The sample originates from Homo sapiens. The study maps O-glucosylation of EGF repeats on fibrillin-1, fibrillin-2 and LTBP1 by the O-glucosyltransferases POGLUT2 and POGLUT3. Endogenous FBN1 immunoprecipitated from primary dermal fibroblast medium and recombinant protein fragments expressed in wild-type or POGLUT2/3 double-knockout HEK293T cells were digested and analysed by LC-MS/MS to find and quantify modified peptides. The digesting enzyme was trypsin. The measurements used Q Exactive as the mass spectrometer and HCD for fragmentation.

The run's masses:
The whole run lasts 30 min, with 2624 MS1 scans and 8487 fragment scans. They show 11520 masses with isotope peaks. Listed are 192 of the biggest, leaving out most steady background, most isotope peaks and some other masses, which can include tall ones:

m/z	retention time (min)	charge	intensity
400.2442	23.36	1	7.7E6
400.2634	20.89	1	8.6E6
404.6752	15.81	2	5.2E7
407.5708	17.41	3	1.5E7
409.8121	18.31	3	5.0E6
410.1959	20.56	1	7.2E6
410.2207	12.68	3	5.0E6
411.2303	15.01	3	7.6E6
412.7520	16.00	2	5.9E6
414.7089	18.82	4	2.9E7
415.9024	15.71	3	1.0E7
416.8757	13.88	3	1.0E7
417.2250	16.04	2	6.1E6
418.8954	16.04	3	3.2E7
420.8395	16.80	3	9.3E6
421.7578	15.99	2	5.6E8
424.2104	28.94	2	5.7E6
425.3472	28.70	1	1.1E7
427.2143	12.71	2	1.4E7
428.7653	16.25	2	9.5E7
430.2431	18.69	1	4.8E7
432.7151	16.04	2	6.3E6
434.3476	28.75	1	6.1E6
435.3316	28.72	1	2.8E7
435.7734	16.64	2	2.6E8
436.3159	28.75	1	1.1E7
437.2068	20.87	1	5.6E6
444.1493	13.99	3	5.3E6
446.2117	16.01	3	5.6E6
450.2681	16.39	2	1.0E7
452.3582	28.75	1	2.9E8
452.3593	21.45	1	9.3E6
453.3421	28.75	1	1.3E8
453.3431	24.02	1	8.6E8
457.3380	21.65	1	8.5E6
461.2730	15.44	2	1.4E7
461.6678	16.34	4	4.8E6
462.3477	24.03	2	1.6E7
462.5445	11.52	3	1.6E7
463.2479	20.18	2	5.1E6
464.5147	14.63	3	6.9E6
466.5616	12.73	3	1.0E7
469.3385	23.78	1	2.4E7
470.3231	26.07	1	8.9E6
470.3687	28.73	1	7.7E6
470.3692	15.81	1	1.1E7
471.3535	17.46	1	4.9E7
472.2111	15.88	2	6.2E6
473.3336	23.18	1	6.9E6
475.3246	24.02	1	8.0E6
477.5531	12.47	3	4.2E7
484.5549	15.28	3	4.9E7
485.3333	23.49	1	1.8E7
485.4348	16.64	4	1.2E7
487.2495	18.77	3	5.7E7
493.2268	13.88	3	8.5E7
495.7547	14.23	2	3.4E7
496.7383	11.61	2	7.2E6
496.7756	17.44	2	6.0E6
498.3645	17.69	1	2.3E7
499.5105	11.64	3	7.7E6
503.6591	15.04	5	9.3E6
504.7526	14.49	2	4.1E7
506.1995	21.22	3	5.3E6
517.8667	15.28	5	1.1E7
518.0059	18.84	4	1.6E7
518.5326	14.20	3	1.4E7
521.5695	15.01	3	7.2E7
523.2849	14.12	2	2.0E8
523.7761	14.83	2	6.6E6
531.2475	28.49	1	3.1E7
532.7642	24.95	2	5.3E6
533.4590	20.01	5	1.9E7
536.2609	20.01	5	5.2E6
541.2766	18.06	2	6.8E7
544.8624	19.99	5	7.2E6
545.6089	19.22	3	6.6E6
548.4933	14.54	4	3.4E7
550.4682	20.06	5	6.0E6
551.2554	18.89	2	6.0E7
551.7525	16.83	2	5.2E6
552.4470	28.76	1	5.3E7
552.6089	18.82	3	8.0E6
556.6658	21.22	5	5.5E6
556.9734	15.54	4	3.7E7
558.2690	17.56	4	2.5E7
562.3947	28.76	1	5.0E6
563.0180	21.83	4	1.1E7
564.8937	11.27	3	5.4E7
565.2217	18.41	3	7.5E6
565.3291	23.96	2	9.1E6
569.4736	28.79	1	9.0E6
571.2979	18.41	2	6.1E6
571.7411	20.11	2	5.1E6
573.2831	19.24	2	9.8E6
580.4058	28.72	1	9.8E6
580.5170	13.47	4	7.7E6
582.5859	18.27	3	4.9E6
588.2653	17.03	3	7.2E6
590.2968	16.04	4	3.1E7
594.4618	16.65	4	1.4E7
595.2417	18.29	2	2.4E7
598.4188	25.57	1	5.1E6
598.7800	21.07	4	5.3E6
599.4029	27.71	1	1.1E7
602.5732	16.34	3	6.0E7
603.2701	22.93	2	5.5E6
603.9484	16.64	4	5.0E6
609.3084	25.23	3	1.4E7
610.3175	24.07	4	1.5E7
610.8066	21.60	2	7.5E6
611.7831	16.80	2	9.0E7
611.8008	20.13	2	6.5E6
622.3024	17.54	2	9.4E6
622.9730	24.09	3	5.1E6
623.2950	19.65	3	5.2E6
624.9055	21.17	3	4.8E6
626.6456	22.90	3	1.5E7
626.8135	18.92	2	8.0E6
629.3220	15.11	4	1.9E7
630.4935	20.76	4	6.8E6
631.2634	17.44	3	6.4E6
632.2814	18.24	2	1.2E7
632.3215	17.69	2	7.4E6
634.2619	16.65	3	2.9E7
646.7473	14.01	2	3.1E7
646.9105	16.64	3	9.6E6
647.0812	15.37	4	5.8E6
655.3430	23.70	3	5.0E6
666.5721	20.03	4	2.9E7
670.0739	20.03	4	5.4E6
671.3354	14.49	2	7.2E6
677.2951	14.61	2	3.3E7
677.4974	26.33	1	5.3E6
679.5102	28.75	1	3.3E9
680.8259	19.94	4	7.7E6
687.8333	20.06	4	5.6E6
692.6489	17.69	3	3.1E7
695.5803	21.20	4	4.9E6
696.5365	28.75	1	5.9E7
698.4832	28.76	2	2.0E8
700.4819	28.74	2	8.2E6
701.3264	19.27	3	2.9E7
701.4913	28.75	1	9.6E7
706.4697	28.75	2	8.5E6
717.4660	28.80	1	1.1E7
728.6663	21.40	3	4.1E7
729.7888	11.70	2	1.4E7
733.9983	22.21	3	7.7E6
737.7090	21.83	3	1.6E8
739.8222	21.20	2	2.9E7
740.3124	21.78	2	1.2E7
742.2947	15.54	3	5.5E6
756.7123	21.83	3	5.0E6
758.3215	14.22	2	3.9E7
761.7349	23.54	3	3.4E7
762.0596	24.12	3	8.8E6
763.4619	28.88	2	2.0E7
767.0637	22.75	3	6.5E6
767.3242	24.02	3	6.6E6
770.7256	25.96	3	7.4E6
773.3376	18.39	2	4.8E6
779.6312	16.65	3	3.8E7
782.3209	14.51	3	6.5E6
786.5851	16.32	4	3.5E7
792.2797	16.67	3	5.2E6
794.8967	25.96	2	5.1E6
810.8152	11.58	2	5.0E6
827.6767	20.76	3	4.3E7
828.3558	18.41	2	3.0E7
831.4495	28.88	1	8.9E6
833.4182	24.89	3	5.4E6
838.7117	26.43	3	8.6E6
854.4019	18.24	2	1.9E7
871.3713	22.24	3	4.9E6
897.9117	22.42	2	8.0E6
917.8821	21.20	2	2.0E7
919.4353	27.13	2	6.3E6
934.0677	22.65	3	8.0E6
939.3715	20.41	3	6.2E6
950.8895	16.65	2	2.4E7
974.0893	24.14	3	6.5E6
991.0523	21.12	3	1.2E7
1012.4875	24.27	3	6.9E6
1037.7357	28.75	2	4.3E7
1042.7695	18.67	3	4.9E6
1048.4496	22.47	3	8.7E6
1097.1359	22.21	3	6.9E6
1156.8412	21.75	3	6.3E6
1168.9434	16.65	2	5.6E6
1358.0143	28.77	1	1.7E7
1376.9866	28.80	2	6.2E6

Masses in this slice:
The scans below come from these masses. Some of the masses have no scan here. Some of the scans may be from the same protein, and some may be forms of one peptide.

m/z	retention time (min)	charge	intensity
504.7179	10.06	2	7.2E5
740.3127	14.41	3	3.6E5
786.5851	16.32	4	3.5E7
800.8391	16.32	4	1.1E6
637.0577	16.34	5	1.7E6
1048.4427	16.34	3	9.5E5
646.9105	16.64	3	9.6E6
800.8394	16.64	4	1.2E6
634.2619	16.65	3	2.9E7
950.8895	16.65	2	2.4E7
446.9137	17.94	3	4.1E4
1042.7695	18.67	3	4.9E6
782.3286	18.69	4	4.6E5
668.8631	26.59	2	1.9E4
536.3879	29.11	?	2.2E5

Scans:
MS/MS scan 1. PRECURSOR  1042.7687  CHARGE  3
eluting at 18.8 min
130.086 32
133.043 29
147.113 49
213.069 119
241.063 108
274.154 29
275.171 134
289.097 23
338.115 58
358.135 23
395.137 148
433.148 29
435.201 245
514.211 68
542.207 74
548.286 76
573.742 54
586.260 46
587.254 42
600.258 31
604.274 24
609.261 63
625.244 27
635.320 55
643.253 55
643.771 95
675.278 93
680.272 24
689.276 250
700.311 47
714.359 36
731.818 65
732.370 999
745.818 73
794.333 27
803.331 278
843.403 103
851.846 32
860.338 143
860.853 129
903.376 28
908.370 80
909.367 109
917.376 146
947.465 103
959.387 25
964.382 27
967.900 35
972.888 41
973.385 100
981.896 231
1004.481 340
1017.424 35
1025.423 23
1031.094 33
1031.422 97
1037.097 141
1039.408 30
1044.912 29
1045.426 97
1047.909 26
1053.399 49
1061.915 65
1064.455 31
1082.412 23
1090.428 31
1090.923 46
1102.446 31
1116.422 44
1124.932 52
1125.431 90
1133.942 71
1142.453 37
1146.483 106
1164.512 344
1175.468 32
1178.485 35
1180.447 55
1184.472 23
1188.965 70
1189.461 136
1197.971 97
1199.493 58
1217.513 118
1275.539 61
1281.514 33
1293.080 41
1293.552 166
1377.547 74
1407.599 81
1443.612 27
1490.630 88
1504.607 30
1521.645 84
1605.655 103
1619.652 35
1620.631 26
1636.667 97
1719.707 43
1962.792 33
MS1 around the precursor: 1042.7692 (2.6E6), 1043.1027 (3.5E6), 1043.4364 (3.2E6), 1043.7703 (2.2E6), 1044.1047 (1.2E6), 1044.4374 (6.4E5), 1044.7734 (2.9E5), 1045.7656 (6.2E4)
Proposed peptide: C(pyrocam)PPGFTQHHTAC(cam)IDNNEC(cam)GSQPSLC(cam)GAK [leaning]
Protein: Fibrillin-2 (FBN2, P35556), if the peptide is right
What each peak is: 130.086 y1-NH3, 133.043 immonium C(cam), 147.113 y1, 213.069 a2, 241.063 b2, 275.171 y3, 289.097 int(C(cam)GA), 338.115 b3, 358.135 int(NNE), 395.137 b4, 433.148 int(C(cam)GSQ), 435.201 y4, 514.211 b9-H2O++, 542.207 b5, 548.286 y5, 573.742 b10++, 600.258 b11-H2O++, 609.261 b11++, 625.244 b6-H2O, 635.320 y6, 643.253 b6, 680.272 b12-H2O++, 689.276 b12++, 714.359 y7-H2O, 732.370 y7, 745.818 b13++, 794.333 b14-H2O++, 803.331 b14++, 843.403 y8-NH3, 851.846 b15-NH3++, 908.370 b8, 917.376 b16++, 947.465 y9, 972.888 b17-H2O++, 973.385 b17-NH3++, 981.896 b17++, 1004.481 y10, 1037.097 precursor-NH3+++, 1045.426 b9, 1053.399 b18-NH3++, 1061.915 b18++, 1090.428 b19++, 1090.923 b19++ M+1, 1124.932 b20-H2O++, 1125.431 b20-NH3++, 1133.942 b20++, 1146.483 b10, 1164.512 y11, 1178.485 y21++, 1188.965 b21-H2O++, 1189.461 b21-NH3++, 1197.971 b21++, 1199.493 b11-H2O, 1217.513 b11, 1275.539 y12-H2O, 1293.552 y12, 1377.547 b12, 1407.599 y13, 1443.612 y26++, 1490.630 b13, 1504.607 y14-NH3, 1521.645 y14, 1605.655 b14, 1619.652 y15-NH3, 1636.667 y15, 1719.707 b15, 1962.792 b17

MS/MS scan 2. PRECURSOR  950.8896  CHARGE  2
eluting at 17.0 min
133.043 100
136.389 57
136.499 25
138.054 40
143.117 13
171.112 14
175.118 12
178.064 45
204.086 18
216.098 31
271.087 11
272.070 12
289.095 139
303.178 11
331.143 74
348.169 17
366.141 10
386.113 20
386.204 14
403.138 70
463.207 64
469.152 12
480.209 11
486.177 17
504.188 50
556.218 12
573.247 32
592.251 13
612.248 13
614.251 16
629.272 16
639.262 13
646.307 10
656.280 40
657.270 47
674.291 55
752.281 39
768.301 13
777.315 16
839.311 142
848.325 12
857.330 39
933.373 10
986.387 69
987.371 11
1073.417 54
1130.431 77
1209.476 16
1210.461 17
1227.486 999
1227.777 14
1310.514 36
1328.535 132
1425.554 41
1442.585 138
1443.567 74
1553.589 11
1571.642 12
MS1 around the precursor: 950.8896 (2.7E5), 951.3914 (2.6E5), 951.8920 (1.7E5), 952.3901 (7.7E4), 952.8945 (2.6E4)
Proposed peptide: GIC(cam)QNTPGSFSC(cam)EC(cam)QR [confident]
Protein: Fibrillin-2 (FBN2, P35556)
What each peak is: 133.043 immonium C(cam), 143.117 a2, 171.112 b2, 175.118 y1, 216.098 int(NT), 289.095 int(C(cam)Q), 303.178 y2, 331.143 b3, 403.138 int(C(cam)QN), 463.207 y3, 504.188 int(C(cam)QNT), 556.218 b5-NH3, 573.247 b5, 592.251 y4, 614.251 y10++, 656.280 b6-H2O, 657.270 b6-NH3, 674.291 b6, 752.281 y5, 777.315 y13-NH3++, 839.311 y6, 857.330 y14-NH3++, 986.387 y7, 1073.417 y8, 1130.431 y9, 1209.476 y10-H2O, 1210.461 y10-NH3, 1227.486 y10, 1310.514 y11-H2O, 1328.535 y11, 1425.554 y12-NH3, 1442.585 y12, 1553.589 y13-NH3

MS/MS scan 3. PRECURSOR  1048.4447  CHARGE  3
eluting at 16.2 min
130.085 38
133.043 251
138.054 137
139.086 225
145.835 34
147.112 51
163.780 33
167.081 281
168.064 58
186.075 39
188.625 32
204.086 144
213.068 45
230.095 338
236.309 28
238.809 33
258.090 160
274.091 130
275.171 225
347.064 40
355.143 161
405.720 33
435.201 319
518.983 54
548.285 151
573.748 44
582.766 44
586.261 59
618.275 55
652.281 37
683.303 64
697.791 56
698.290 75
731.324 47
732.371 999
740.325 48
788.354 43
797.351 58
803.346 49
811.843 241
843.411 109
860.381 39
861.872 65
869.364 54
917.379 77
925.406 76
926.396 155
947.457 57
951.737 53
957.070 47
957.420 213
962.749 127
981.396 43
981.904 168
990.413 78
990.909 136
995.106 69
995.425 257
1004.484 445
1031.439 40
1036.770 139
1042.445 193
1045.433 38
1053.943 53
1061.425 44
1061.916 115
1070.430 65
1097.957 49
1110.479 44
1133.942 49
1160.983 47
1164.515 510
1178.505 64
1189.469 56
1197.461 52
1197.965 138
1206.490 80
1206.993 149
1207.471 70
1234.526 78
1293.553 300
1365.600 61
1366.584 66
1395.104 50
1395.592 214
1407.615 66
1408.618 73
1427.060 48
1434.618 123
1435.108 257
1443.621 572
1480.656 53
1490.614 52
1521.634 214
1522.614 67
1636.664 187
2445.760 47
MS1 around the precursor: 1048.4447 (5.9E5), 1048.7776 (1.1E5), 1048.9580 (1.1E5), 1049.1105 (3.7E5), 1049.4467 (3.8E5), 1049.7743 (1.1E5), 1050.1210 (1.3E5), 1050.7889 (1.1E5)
Proposed peptide: C(cam)PPGFTQHHTAC(cam)IDNNEC(cam)GSQPSLC(cam)GAK [confident]
Protein: Fibrillin-2 (FBN2, P35556)
What each peak is: 130.085 y1-NH3, 133.043 a1, 147.112 y1, 230.095 a2, 258.090 b2, 275.171 y3, 355.143 b3, 435.201 y4, 548.285 y5, 573.748 b10-NH3++, 582.766 y11++, 697.791 b12++, 698.290 b12++ M+1, 732.371 y7, 788.354 b7, 803.346 b14-NH3++, 811.843 b14++, 843.411 y8-NH3, 917.379 b16-NH3++, 925.406 b8, 947.457 y9, 962.749 y26+++, 981.396 b17-H2O++, 981.904 b17-NH3++, 990.413 b17++, 990.909 y18++, 995.106 y27+++, 1004.484 y10, 1042.445 precursor-H2O+++, 1045.433 b9-NH3, 1061.425 b18-H2O++, 1061.916 b18-NH3++, 1070.430 b18++, 1133.942 b20-NH3++, 1164.515 y11, 1178.505 y21++, 1197.461 b21-H2O++, 1197.965 b21-NH3++, 1206.490 b21++, 1206.993 b21++ M+1, 1234.526 b11, 1293.553 y12, 1366.584 y24++, 1395.104 y25++, 1407.615 y13, 1408.618 y13 M+1, 1434.618 y26-H2O++, 1435.108 b25++, 1443.621 y26++, 1490.614 b13-NH3, 1521.634 y14, 1636.664 y15

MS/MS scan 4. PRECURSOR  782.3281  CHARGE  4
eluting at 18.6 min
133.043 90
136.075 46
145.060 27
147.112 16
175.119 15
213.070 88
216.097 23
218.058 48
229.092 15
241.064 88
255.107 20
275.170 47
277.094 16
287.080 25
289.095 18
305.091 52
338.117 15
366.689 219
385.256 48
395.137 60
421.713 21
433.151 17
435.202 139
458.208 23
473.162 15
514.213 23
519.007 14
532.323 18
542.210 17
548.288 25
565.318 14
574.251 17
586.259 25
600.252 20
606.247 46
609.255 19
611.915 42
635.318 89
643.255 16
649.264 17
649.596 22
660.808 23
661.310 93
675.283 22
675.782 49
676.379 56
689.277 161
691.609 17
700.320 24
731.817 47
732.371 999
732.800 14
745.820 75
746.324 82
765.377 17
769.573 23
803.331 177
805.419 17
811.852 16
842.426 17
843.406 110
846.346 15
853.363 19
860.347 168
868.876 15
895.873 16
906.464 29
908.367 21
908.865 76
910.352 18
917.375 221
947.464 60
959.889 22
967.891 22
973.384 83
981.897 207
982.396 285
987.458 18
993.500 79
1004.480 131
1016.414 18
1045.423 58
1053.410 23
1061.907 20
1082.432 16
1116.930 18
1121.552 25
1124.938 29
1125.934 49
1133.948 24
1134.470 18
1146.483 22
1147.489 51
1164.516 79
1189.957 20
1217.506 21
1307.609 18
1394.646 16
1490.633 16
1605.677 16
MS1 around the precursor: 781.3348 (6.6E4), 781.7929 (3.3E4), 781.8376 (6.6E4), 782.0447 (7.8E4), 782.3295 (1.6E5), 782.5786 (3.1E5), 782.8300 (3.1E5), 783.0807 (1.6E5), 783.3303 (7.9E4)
Against scan 3, the neutral mass is about 17.03 Da lighter. Shared peaks include scan 3's y1, y3, y4, y5, y7, y9, y10 and y11. Shifted by that mass, divided by the ion's charge: scan 3's b2 to 241.064, b3 to 338.117, b8 to 908.367, b11 to 1217.506, b12++ to 689.277.
Proposed peptide: C(pyrocam)PPGFTQHHTAC(cam)IDNNEC(cam)GSQPSLC(cam)GAK [leaning]
Protein: Fibrillin-2 (FBN2, P35556), if the peptide is right
What each peak is: 133.043 immonium C(cam), 145.060 int(GS), 147.112 y1, 213.070 a2, 216.097 int(SQ), 218.058 int(C(cam)G), 229.092 int(NN), 241.064 b2, 275.170 y3, 287.080 int(C(cam)GS-H2O), 289.095 int(C(cam)GA), 305.091 int(C(cam)GS), 338.117 b3, 366.689 y7++, 395.137 b4, 421.713 y8-H2O++, 433.151 int(C(cam)GSQ), 435.202 y4, 458.208 int(PSLC(cam)), 473.162 int(DNNE), 514.213 b9-H2O++, 542.210 b5, 548.288 y5, 574.251 y11-NH3++, 600.252 b11-H2O++, 609.255 b11++, 611.915 b16+++, 635.318 y6, 643.255 b6, 689.277 b12++, 732.371 y7, 745.820 b13++, 746.324 b13++ M+1, 803.331 b14++, 842.426 y8-H2O, 843.406 y8-NH3, 860.347 b15++, 908.367 b8, 908.865 b16-NH3++, 917.375 b16++, 947.464 y9, 973.384 b17-NH3++, 981.897 b17++, 982.396 y18-NH3++, 987.458 y10-NH3, 1004.480 y10, 1045.423 b9, 1053.410 b18-NH3++, 1061.907 b18++, 1124.938 b20-H2O++, 1133.948 b20++, 1146.483 b10, 1147.489 y11-NH3, 1164.516 y11, 1217.506 b11, 1490.633 b13, 1605.677 b14

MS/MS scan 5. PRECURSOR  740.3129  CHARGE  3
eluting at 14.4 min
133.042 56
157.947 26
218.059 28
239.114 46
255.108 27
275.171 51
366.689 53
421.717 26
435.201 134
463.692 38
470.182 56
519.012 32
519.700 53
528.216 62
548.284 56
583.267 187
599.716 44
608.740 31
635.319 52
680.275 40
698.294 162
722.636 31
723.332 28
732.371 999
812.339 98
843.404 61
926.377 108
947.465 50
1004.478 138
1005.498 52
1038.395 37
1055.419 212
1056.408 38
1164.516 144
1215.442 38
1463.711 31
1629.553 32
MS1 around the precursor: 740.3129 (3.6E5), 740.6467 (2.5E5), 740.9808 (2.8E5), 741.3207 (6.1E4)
Relative to scan 3, the neutral mass is about 924.40 Da lighter. Recurring here: scan 3's y3, y4, y5, y7, y9, y10 and y11. Shifted by that mass, divided by the ion's charge: scan 3's b17++ to 528.216 (b9++ here).
Proposed peptide: HTAC(cam)IDNNEC(cam)GSQPSLC(cam)GAK [confident]
Protein: Fibrillin-2 (FBN2, P35556)
What each peak is: 133.042 immonium C(cam), 218.059 int(C(cam)G), 239.114 b2, 275.171 y3, 366.689 y7++, 421.717 y8-H2O++, 435.201 y4, 463.692 b8++, 470.182 b4, 519.700 b9-NH3++, 528.216 b9++, 548.284 y5, 583.267 b5, 599.716 b10-NH3++, 635.319 y6, 680.275 b6-H2O, 698.294 b6, 732.371 y7, 812.339 b7, 843.404 y8-NH3, 926.377 b8, 947.465 y9, 1004.478 y10, 1038.395 b9-NH3, 1055.419 b9, 1164.516 y11, 1215.442 b10

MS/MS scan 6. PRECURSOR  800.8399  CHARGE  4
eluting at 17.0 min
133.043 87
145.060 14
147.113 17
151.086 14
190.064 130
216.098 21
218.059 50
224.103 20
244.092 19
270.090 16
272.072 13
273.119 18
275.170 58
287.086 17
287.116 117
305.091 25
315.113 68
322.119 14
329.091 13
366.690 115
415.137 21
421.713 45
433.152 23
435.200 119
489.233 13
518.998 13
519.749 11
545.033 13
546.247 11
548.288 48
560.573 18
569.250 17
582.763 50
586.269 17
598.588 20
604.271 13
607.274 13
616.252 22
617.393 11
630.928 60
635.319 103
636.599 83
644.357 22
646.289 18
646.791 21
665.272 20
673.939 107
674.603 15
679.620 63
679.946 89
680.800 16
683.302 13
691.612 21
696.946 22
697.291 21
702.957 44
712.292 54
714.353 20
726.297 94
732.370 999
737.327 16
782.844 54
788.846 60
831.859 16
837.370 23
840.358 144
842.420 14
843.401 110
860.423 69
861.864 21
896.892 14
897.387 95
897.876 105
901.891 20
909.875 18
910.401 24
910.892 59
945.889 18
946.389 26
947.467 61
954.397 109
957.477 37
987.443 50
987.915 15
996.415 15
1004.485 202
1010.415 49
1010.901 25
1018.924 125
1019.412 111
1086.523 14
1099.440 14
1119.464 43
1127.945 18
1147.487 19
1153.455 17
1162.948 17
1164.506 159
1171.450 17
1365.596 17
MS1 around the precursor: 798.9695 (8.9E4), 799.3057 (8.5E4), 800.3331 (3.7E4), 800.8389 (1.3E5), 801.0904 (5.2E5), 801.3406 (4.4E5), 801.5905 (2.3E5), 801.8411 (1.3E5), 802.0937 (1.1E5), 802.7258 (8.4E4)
Relative to scan 3, this peptide measures about 57.02 Da heavier. The peaks in common include that scan's y3, y4, y5, y7, y9, y10, y11 and y11++. Shifted by that mass, divided by the ion's charge: that scan's b2 to 315.113, b12++ to 726.297, b14++ to 840.358, b17++ to 1018.924.
Proposed peptide: (cam)-C(cam)PPGFTQHHTAC(cam)IDNNEC(cam)GSQPSLC(cam)GAK [fairly confident]
Protein: Fibrillin-2 (FBN2, P35556)
What each peak is: 133.043 immonium C(cam), 145.060 int(GS), 147.113 y1, 190.064 a1, 216.098 int(SQ), 218.059 b1, 244.092 int(NE), 273.119 int(GSQ), 275.170 y3, 287.116 a2, 305.091 int(C(cam)GS), 315.113 b2, 366.690 y7++, 421.713 y8-H2O++, 433.152 int(C(cam)GSQ), 435.200 y4, 548.288 y5, 560.573 b14+++, 582.763 y11++, 586.269 int(PSLC(cam)GA), 598.588 b15+++, 616.252 b5, 635.319 y6, 636.599 b16+++, 646.289 b11++, 646.791 b11++ M+1, 679.620 b17+++, 714.353 y7-H2O, 726.297 b12++, 732.370 y7, 782.844 b13++, 831.859 b14-NH3++, 840.358 b14++, 842.420 y8-H2O, 843.401 y8-NH3, 860.423 y8, 897.387 b15++, 945.889 b16-NH3++, 946.389 y17-H2O++, 947.467 y9, 954.397 b16++, 987.443 y10-NH3, 1004.485 y10, 1010.415 b17-NH3++, 1018.924 b17++, 1119.464 b9, 1147.487 y11-NH3, 1164.506 y11

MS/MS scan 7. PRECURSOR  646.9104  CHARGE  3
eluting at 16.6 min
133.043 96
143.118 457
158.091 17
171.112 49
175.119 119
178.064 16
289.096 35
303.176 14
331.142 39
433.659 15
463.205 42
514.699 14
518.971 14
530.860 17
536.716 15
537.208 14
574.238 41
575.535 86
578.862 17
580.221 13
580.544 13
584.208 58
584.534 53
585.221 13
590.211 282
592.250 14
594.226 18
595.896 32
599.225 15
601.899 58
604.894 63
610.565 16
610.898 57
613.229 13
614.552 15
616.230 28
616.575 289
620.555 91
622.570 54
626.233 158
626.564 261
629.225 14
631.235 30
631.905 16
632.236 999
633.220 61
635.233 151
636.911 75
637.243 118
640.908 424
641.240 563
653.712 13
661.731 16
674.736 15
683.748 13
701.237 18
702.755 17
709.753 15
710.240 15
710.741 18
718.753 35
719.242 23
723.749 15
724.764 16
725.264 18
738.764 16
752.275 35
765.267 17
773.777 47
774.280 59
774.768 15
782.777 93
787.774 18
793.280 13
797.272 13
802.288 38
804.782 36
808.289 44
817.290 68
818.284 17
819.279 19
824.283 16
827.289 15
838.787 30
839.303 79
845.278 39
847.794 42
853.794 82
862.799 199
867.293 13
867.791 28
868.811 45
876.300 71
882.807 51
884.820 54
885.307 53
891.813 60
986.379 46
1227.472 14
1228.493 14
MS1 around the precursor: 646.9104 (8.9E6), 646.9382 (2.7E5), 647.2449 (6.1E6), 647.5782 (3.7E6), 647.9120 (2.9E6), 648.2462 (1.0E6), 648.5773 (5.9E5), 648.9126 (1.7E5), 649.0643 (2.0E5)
Proposed peptide: unknown

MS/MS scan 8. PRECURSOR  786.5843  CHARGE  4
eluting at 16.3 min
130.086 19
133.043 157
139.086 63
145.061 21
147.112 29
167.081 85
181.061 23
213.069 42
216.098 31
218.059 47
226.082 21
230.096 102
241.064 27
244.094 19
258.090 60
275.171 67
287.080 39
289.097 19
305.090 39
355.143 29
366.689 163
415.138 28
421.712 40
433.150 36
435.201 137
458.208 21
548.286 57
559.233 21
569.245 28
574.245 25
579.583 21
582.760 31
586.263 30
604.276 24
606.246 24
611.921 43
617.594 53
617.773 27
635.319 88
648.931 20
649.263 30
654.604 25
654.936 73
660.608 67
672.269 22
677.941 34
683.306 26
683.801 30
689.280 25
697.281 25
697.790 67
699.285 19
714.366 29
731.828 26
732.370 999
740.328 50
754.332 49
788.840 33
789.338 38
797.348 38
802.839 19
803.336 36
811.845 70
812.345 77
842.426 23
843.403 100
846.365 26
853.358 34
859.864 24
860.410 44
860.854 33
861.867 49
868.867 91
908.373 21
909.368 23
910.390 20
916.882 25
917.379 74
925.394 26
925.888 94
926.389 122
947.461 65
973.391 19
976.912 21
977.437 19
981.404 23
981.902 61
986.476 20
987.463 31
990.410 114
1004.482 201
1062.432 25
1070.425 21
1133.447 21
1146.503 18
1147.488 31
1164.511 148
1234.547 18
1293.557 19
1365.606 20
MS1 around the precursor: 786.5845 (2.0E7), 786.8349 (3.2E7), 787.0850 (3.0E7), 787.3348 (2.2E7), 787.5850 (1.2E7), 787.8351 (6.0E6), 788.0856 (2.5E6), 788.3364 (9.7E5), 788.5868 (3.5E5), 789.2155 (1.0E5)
The same neutral mass as scan 3, in a different charge state and at about the same time. Shared peaks include that scan's y4, y5, y7, y9, y10, y11, y11++ and y12.
Proposed peptide: C(cam)PPGFTQHHTAC(cam)IDNNEC(cam)GSQPSLC(cam)GAK [confident]
Protein: Fibrillin-2 (FBN2, P35556)
What each peak is: 130.086 y1-NH3, 133.043 a1, 145.061 int(GS), 147.112 y1, 216.098 int(SQ), 218.059 int(C(cam)G), 226.082 int(NE-H2O), 230.096 a2, 244.094 int(NE), 258.090 b2, 275.171 y3, 287.080 int(C(cam)GS-H2O), 289.097 int(C(cam)GA), 305.090 int(C(cam)GS), 355.143 b3, 366.689 y7++, 421.712 y8-H2O++, 433.150 int(C(cam)GSQ), 435.201 y4, 458.208 int(PSLC(cam)), 548.286 y5, 559.233 b5, 574.245 y11-NH3++, 579.583 b15+++, 582.760 y11++, 586.263 int(PSLC(cam)GA), 617.594 b16+++, 617.773 b11++, 635.319 y6, 660.608 b17+++, 689.280 b12-NH3++, 697.790 b12++, 714.366 y7-H2O, 732.370 y7, 754.332 b13++, 802.839 b14-H2O++, 803.336 b14-NH3++, 811.845 b14++, 812.345 b14++ M+1, 842.426 y8-H2O, 843.403 y8-NH3, 859.864 b15-H2O++, 868.867 b15++, 908.373 b8-NH3, 909.368 b8-NH3 M+1, 916.882 b16-H2O++, 917.379 b16-NH3++, 925.394 b8, 925.888 b16++, 926.389 b16++ M+1, 947.461 y9, 981.404 b17-H2O++, 981.902 b17-NH3++, 986.476 y10-H2O, 987.463 y10-NH3, 990.410 b17++, 1004.482 y10, 1070.425 b18++, 1133.447 b20-H2O++, 1146.503 y11-H2O, 1147.488 y11-NH3, 1164.511 y11, 1234.547 b11, 1293.557 y12

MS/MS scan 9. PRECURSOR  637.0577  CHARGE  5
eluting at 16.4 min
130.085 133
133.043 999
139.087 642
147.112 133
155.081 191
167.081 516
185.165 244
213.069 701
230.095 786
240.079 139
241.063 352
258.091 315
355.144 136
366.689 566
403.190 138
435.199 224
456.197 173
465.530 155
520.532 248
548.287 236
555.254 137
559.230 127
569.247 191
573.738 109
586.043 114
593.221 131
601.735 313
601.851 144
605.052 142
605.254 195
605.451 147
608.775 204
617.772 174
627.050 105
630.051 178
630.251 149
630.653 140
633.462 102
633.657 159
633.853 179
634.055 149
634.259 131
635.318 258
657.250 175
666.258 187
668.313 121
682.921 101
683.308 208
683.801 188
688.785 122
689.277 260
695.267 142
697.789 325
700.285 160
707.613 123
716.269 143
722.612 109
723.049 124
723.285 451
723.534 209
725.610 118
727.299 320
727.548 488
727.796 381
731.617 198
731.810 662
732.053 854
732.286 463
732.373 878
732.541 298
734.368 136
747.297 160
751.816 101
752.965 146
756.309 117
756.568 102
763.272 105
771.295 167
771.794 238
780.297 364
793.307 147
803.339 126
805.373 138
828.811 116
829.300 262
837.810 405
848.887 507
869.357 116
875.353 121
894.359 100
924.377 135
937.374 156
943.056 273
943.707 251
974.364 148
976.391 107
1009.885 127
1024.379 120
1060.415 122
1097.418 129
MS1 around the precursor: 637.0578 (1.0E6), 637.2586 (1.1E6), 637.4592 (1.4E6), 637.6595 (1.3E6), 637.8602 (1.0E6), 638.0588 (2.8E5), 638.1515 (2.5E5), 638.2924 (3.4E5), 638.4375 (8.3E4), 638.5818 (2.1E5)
Relative to scan 6, the neutral mass is about 19.08 Da lighter. Shared peaks include scan 6's y1, y4, y5, y6, y7 and y7++.
Proposed peptide: C(cam)PPGFTQHHTAC(cam)IDNNEC(cam)GSQPSLC(cam)GAK with a calcium ion in place of two protons (+37.947 Da) (unlocalised) [fairly confident]
Protein: Fibrillin-2 (FBN2, P35556)
What each peak is: 130.085 y1-NH3, 133.043 a1, 147.112 y1, 155.081 int(PG), 230.095 a2, 240.079 b2-H2O, 258.091 b2, 355.144 b3, 366.689 y7++, 435.199 y4, 465.530 b12+++, 548.287 y5, 559.230 b5, 573.738 b10-NH3++, 605.052 y27^5, 605.254 y27^5 M+1, 605.451 y27^5 M+2, 608.775 b11-H2O++, 617.772 b11++, 633.462 precursor-H2O^5, 633.657 precursor-NH3^5, 633.853 precursor-NH3^5 M+1, 634.055 precursor-NH3^5 M+2, 634.259 precursor-NH3^5 M+3, 635.318 y6, 657.250 y12-H2O++, 666.258 y12++, 668.313 int(PGFTQH), 688.785 b12-H2O++, 689.277 b12-NH3++, 697.789 b12++, 723.285 y13++, 732.373 y7, 752.965 y20+++, 771.295 y14-H2O++, 771.794 y14-NH3++, 780.297 y14++, 803.339 b14-NH3++, 828.811 y15-H2O++, 829.300 y15-NH3++, 837.810 y15++, 894.359 y16++, 943.056 y25+++, 974.364 y17++, 1009.885 y18++, 1060.415 y19++

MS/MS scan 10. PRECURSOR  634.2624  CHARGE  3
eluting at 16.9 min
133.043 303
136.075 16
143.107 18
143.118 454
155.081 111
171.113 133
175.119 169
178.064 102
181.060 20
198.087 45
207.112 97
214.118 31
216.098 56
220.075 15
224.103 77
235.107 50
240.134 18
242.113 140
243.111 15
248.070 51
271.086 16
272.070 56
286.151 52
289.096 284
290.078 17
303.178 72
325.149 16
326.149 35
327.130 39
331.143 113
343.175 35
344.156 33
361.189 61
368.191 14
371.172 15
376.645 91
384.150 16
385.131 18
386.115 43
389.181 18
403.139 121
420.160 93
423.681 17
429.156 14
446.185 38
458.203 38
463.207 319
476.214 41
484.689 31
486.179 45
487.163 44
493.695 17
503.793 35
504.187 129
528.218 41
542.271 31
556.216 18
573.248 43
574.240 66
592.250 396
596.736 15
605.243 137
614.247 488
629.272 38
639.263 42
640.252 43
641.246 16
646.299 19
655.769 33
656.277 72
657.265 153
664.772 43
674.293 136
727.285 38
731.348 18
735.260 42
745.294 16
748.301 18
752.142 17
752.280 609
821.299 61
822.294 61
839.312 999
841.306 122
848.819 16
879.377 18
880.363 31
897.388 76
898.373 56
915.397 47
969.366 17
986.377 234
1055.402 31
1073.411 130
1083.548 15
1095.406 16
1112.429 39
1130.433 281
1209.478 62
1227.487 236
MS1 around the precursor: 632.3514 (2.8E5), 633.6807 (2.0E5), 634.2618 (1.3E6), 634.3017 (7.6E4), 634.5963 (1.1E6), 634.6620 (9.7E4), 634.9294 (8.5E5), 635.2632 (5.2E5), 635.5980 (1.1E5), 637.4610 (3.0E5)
Same neutral mass as scan 2, at another charge and at about the same time. Recurring here: that scan's y4, y5, y6, y7, y8, y9, y10 and y10++.
Proposed peptide: GIC(cam)QNTPGSFSC(cam)EC(cam)QR [confident]
Protein: Fibrillin-2 (FBN2, P35556)
What each peak is: 133.043 immonium C(cam), 143.118 a2, 155.081 int(PG), 171.113 b2, 175.119 y1, 198.087 int(NT-H2O), 207.112 int(SF-CO), 216.098 int(NT), 220.075 int(SC(cam)-CO), 224.103 int(PGS-H2O), 235.107 int(SF), 242.113 int(PGS), 248.070 int(SC(cam)), 272.070 int(C(cam)E-H2O), 286.151 y2-NH3, 289.096 int(C(cam)Q), 290.078 int(C(cam)E), 303.178 y2, 331.143 b3, 344.156 int(QNT), 376.645 y5++, 389.181 int(PGSF), 403.139 int(C(cam)QN), 420.160 y6++, 446.185 y3-NH3, 463.207 y3, 476.214 int(PGSFS), 484.689 y7-H2O++, 493.695 y7++, 504.187 int(C(cam)QNT), 556.216 b5-NH3, 573.248 b5, 574.240 y4-H2O, 592.250 y4, 605.243 y10-H2O++, 614.247 y10++, 646.299 a6, 655.769 y11-H2O++, 656.277 b6-H2O, 657.265 b6-NH3, 664.772 y11++, 674.293 b6, 735.260 y5-NH3, 752.280 y5, 821.299 y6-H2O, 839.312 y6, 897.388 b9-H2O, 898.373 b9-NH3, 915.397 b9, 986.377 y7, 1055.402 y8-H2O, 1073.411 y8, 1112.429 y9-H2O, 1130.433 y9, 1209.478 y10-H2O, 1227.487 y10

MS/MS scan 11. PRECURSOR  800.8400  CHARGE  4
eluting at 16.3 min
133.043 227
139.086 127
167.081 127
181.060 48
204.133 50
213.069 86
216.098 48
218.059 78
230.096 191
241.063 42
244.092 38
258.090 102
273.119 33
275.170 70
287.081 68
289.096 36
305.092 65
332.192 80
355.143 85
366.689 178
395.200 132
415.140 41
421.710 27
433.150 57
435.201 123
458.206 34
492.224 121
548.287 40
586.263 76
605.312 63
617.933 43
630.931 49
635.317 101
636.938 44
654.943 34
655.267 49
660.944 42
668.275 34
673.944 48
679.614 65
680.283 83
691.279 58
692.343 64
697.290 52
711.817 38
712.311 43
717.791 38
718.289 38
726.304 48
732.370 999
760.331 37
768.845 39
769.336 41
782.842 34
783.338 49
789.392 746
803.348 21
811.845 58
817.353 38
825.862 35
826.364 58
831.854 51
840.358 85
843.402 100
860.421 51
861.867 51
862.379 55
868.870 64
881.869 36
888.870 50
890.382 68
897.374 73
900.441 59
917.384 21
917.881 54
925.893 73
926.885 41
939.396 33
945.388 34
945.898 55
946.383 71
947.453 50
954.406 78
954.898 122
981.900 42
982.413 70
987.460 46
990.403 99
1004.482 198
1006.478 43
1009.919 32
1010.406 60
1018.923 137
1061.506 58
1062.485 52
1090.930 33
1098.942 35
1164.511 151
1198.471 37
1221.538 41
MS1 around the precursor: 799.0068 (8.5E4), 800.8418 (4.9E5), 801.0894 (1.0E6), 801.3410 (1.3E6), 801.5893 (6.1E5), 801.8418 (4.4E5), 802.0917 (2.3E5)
Proposed peptide: C(cam)PPGFTQH(cam)HTAC(cam)IDNNEC(cam)GSQPSLC(cam)GAK [tentative] or C(cam)PPGFTQHH(cam)TAC(cam)IDNNEC(cam)GSQPSLC(cam)GAK [doubtful]
Protein: Fibrillin-2 (FBN2, P35556), if the peptide is right
What each peak is (best match): 133.043 a1, 216.098 int(SQ), 218.059 int(C(cam)G), 230.096 a2, 244.092 int(NE), 258.090 b2, 273.119 int(GSQ), 275.170 y3, 287.081 int(C(cam)GS-H2O), 289.096 int(C(cam)GA), 305.092 int(C(cam)GS), 355.143 b3, 366.689 y7++, 421.710 y8-H2O++, 433.150 int(C(cam)GSQ), 435.201 y4, 458.206 int(PSLC(cam)), 548.287 y5, 586.263 int(PSLC(cam)GA), 635.317 y6, 679.614 b17+++, 717.791 b12-NH3++, 718.289 b12-NH3++ M+1, 726.304 b12++, 732.370 y7, 782.842 b13++, 783.338 b13++ M+1, 840.358 b14++, 843.402 y8-NH3, 860.421 y8, 888.870 b15-NH3++, 897.374 b15++, 945.388 b16-H2O++, 946.383 y17-H2O++, 947.453 y9, 954.406 b16++, 981.900 y18-H2O++, 982.413 b8, 987.460 y10-NH3, 1004.482 y10, 1009.919 b17-H2O++, 1010.406 b17-NH3++, 1018.923 b17++, 1098.942 b18++, 1164.511 y11

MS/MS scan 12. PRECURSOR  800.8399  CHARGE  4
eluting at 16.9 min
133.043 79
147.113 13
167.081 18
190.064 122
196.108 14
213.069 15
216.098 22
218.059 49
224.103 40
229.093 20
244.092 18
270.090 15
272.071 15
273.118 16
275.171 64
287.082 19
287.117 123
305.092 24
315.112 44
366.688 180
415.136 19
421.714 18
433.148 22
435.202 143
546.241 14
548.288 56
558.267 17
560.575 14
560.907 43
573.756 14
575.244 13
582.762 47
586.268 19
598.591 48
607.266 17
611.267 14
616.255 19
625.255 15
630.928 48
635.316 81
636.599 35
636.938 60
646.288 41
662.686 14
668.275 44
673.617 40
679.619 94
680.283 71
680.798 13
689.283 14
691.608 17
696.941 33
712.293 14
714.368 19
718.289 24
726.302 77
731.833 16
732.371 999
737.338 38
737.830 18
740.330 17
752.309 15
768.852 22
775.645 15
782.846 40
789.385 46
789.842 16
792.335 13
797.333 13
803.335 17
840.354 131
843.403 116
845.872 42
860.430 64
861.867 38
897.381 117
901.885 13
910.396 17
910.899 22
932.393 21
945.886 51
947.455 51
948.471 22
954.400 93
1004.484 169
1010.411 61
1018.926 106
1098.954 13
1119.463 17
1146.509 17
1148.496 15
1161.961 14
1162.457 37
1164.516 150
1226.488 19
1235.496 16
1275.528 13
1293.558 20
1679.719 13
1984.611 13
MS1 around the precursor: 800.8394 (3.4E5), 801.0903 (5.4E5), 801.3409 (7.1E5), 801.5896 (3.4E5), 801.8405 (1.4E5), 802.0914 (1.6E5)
Same precursor as scan 6 and at about the same time. Recurring here: that scan's y6, y7, y7++, y8, y9, y10, y11 and y11++.
Proposed peptide: (cam)-C(cam)PPGFTQHHTAC(cam)IDNNEC(cam)GSQPSLC(cam)GAK [fairly confident]
Protein: Fibrillin-2 (FBN2, P35556)
What each peak is: 133.043 immonium C(cam), 147.113 y1, 190.064 a1, 216.098 int(SQ), 218.059 b1, 229.093 int(NN), 244.092 int(NE), 273.118 int(GSQ), 275.171 y3, 287.082 int(C(cam)GS-H2O), 287.117 a2, 305.092 int(C(cam)GS), 315.112 b2, 366.688 y7++, 421.714 y8-H2O++, 433.148 int(C(cam)GSQ), 435.202 y4, 548.288 y5, 560.575 b14+++, 573.756 y11-H2O++, 582.762 y11++, 586.268 int(PSLC(cam)GA), 598.591 b15+++, 616.255 b5, 635.316 y6, 636.599 b16+++, 636.938 b16+++ M+1, 646.288 b11++, 679.619 b17+++, 714.368 y7-H2O, 726.302 b12++, 732.371 y7, 782.846 b13++, 840.354 b14++, 843.403 y8-NH3, 860.430 y8, 897.381 b15++, 945.886 b16-NH3++, 947.455 y9, 954.400 b16++, 1004.484 y10, 1010.411 b17-NH3++, 1018.926 b17++, 1146.509 y11-H2O, 1161.961 b20-H2O++, 1162.457 b20-NH3++, 1164.516 y11, 1226.488 b21-NH3++, 1293.558 y12, 1679.719 b14

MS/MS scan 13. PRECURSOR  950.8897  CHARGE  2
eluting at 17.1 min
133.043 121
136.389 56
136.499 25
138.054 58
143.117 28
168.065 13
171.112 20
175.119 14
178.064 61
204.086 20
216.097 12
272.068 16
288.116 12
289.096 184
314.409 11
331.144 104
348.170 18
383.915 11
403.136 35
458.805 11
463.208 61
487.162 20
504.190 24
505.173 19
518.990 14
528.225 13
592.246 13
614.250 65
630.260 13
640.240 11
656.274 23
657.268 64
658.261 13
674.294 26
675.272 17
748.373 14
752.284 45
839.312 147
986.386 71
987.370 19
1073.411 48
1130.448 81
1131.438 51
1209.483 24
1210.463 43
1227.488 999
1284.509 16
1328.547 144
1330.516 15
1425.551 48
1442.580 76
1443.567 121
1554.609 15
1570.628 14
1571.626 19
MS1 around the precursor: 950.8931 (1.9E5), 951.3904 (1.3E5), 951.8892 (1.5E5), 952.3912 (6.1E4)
Same precursor as scan 2 and at about the same time. The peaks in common include that scan's y6, y7, y8, y9, y10, y10++, y11 and y12.
Proposed peptide: GIC(cam)QNTPGSFSC(cam)EC(cam)QR [confident]
Protein: Fibrillin-2 (FBN2, P35556)
What each peak is: 133.043 immonium C(cam), 143.117 a2, 171.112 b2, 175.119 y1, 216.097 int(NT), 289.096 int(C(cam)Q), 331.144 b3, 403.136 int(C(cam)QN), 463.208 y3, 504.190 int(C(cam)QNT), 592.246 y4, 614.250 y10++, 656.274 b6-H2O, 657.268 b6-NH3, 674.294 b6, 752.284 y5, 839.312 y6, 986.386 y7, 1073.411 y8, 1130.448 y9, 1209.483 y10-H2O, 1210.463 y10-NH3, 1227.488 y10, 1328.547 y11, 1425.551 y12-NH3, 1442.580 y12, 1570.628 y13, 1571.626 y13 M+1

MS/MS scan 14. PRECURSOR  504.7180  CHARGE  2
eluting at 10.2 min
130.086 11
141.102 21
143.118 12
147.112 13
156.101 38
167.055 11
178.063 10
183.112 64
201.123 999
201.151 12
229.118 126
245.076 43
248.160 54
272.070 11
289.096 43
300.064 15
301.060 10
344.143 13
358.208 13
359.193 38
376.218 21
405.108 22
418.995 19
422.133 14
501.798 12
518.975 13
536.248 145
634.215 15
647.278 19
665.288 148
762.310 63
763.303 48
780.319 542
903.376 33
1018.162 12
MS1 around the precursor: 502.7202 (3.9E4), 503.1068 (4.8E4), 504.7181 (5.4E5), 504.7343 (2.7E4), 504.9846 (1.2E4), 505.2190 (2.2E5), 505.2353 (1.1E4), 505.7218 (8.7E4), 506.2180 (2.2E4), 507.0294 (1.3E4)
Proposed peptide: DLDEC(cam)QTK [confident]
Protein: Fibrillin-2 (FBN2, P35556)
What each peak is: 130.086 y1-NH3, 147.112 y1, 201.123 a2, 229.118 b2, 245.076 int(DE), 248.160 y2, 289.096 int(C(cam)Q), 344.143 b3, 358.208 y3-H2O, 359.193 y3-NH3, 376.218 y3, 405.108 int(DEC(cam)), 536.248 y4, 647.278 y5-H2O, 665.288 y5, 762.310 y6-H2O, 780.319 y6

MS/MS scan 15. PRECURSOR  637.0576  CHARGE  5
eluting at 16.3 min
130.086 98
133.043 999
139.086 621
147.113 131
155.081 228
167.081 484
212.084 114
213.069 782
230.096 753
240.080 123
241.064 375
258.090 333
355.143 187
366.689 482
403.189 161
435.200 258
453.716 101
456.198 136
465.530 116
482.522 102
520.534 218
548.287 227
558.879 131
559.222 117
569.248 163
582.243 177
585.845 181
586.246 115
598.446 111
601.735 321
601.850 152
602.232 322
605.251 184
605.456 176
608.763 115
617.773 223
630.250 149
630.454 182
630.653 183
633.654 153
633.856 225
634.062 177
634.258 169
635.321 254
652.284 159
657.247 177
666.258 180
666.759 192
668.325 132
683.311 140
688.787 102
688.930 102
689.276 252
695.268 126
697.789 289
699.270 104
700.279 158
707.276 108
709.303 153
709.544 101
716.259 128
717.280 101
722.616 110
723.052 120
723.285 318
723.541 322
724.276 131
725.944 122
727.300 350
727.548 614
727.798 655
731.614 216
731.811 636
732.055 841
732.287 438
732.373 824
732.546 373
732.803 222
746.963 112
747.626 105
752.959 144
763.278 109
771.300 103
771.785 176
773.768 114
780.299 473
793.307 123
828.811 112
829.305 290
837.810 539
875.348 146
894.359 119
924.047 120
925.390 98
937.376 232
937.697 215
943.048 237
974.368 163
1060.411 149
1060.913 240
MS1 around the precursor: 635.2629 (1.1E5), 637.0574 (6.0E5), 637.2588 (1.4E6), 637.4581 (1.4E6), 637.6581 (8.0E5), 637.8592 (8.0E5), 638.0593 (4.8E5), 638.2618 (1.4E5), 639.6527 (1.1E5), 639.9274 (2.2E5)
The same precursor as scan 9 and at about the same time. The peaks in common include scan 9's y13++, y14++, y15++, y16++, y17++, y19++, y20+++ and y25+++.
Proposed peptide: C(cam)PPGFTQHHTAC(cam)IDNNEC(cam)GSQPSLC(cam)GAK plus a calcium ion in place of two protons (+37.947 Da), site not determined [fairly confident]
Protein: Fibrillin-2 (FBN2, P35556)
What each peak is: 130.086 y1-NH3, 133.043 a1, 147.113 y1, 230.096 a2, 240.080 b2-H2O, 258.090 b2, 355.143 b3, 366.689 y7++, 435.200 y4, 465.530 b12+++, 548.287 y5, 608.763 b11-H2O++, 617.773 b11++, 633.654 precursor-NH3^5, 633.856 precursor-NH3^5 M+1, 634.062 precursor-NH3^5 M+2, 634.258 precursor-NH3^5 M+3, 635.321 y6, 657.247 y12-H2O++, 666.258 y12++, 666.759 y12++ M+1, 688.787 b12-H2O++, 689.276 b12-NH3++, 697.789 b12++, 723.285 y13++, 732.373 y7, 752.959 y20+++, 771.300 b7-NH3, 771.785 y14-NH3++, 780.299 y14++, 828.811 y15-H2O++, 829.305 y15-NH3++, 837.810 y15++, 894.359 y16++, 924.047 y24+++, 925.390 b8, 943.048 y25+++, 974.368 y17++, 1060.411 y19++, 1060.913 y19++ M+1

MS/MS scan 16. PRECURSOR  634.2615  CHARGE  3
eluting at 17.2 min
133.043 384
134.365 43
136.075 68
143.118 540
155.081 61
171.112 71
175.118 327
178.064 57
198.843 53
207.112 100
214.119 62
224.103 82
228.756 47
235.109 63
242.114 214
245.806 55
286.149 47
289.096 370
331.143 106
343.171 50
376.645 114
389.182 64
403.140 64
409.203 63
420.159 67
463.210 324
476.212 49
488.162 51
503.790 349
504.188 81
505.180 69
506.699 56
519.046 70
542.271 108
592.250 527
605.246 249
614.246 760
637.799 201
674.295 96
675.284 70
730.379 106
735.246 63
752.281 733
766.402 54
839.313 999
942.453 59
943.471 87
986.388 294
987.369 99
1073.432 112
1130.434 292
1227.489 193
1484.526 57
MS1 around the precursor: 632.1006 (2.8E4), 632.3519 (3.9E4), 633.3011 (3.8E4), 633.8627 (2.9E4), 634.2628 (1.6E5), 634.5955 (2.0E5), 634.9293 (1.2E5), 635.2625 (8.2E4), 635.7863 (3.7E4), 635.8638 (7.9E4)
The same neutral mass as scan 2, at another charge and at about the same time. The peaks in common include scan 2's y3, y4, y5, y6, y7, y9, y10 and y10++.
Proposed peptide: GIC(cam)QNTPGSFSC(cam)EC(cam)QR [confident]
Protein: Fibrillin-2 (FBN2, P35556)
What each peak is: 133.043 immonium C(cam), 143.118 a2, 155.081 int(PG), 171.112 b2, 175.118 y1, 207.112 int(SF-CO), 224.103 int(PGS-H2O), 235.109 int(SF), 242.114 int(PGS), 286.149 y2-NH3, 289.096 int(C(cam)Q), 331.143 b3, 376.645 y5++, 389.182 int(PGSF), 403.140 int(C(cam)QN), 420.159 y6++, 463.210 y3, 476.212 int(PGSFS), 504.188 int(C(cam)QNT), 592.250 y4, 605.246 y10-H2O++, 614.246 y10++, 674.295 b6, 735.246 y5-NH3, 752.281 y5, 839.313 y6, 986.388 y7, 1130.434 y9, 1227.489 y10

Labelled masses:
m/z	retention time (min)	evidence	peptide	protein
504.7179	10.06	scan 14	DLDEC(cam)QTK	FBN2
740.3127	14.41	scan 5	HTAC(cam)IDNNEC(cam)GSQPSLC(cam)GAK	FBN2
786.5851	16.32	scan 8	C(cam)PPGFTQHHTAC(cam)IDNNEC(cam)GSQPSLC(cam)GAK	FBN2
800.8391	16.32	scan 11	C(cam)PPGFTQH(cam)HTAC(cam)IDNNEC(cam)GSQPSLC(cam)GAK (only a guess)	FBN2, if the peptide is right
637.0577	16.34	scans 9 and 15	C(cam)PPGFTQHHTAC(cam)IDNNEC(cam)GSQPSLC(cam)GAK + a calcium ion in place of two protons (+37.947 Da) (site open)	FBN2
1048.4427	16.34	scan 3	C(cam)PPGFTQHHTAC(cam)IDNNEC(cam)GSQPSLC(cam)GAK	FBN2
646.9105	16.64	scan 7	unlabelled	-
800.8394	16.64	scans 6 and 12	(cam)-C(cam)PPGFTQHHTAC(cam)IDNNEC(cam)GSQPSLC(cam)GAK	FBN2
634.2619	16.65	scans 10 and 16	GIC(cam)QNTPGSFSC(cam)EC(cam)QR	FBN2
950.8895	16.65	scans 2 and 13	GIC(cam)QNTPGSFSC(cam)EC(cam)QR	FBN2
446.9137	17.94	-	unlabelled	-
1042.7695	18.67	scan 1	C(pyrocam)PPGFTQHHTAC(cam)IDNNEC(cam)GSQPSLC(cam)GAK (uncertain)	FBN2, if the peptide is right
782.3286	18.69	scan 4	C(pyrocam)PPGFTQHHTAC(cam)IDNNEC(cam)GSQPSLC(cam)GAK (uncertain)	FBN2, if the peptide is right
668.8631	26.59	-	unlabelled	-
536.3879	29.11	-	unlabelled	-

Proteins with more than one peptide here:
- Scans 2, 3, 5, 6, 8, 9, 10, 12, 13, 14, 15 and 16: 4 peptides of Fibrillin-2 (FBN2, P35556). These scans cover residues 2532-2539 and 2558-2601 of its 2912 residues. Scans 1, 4 and 11 may belong here too.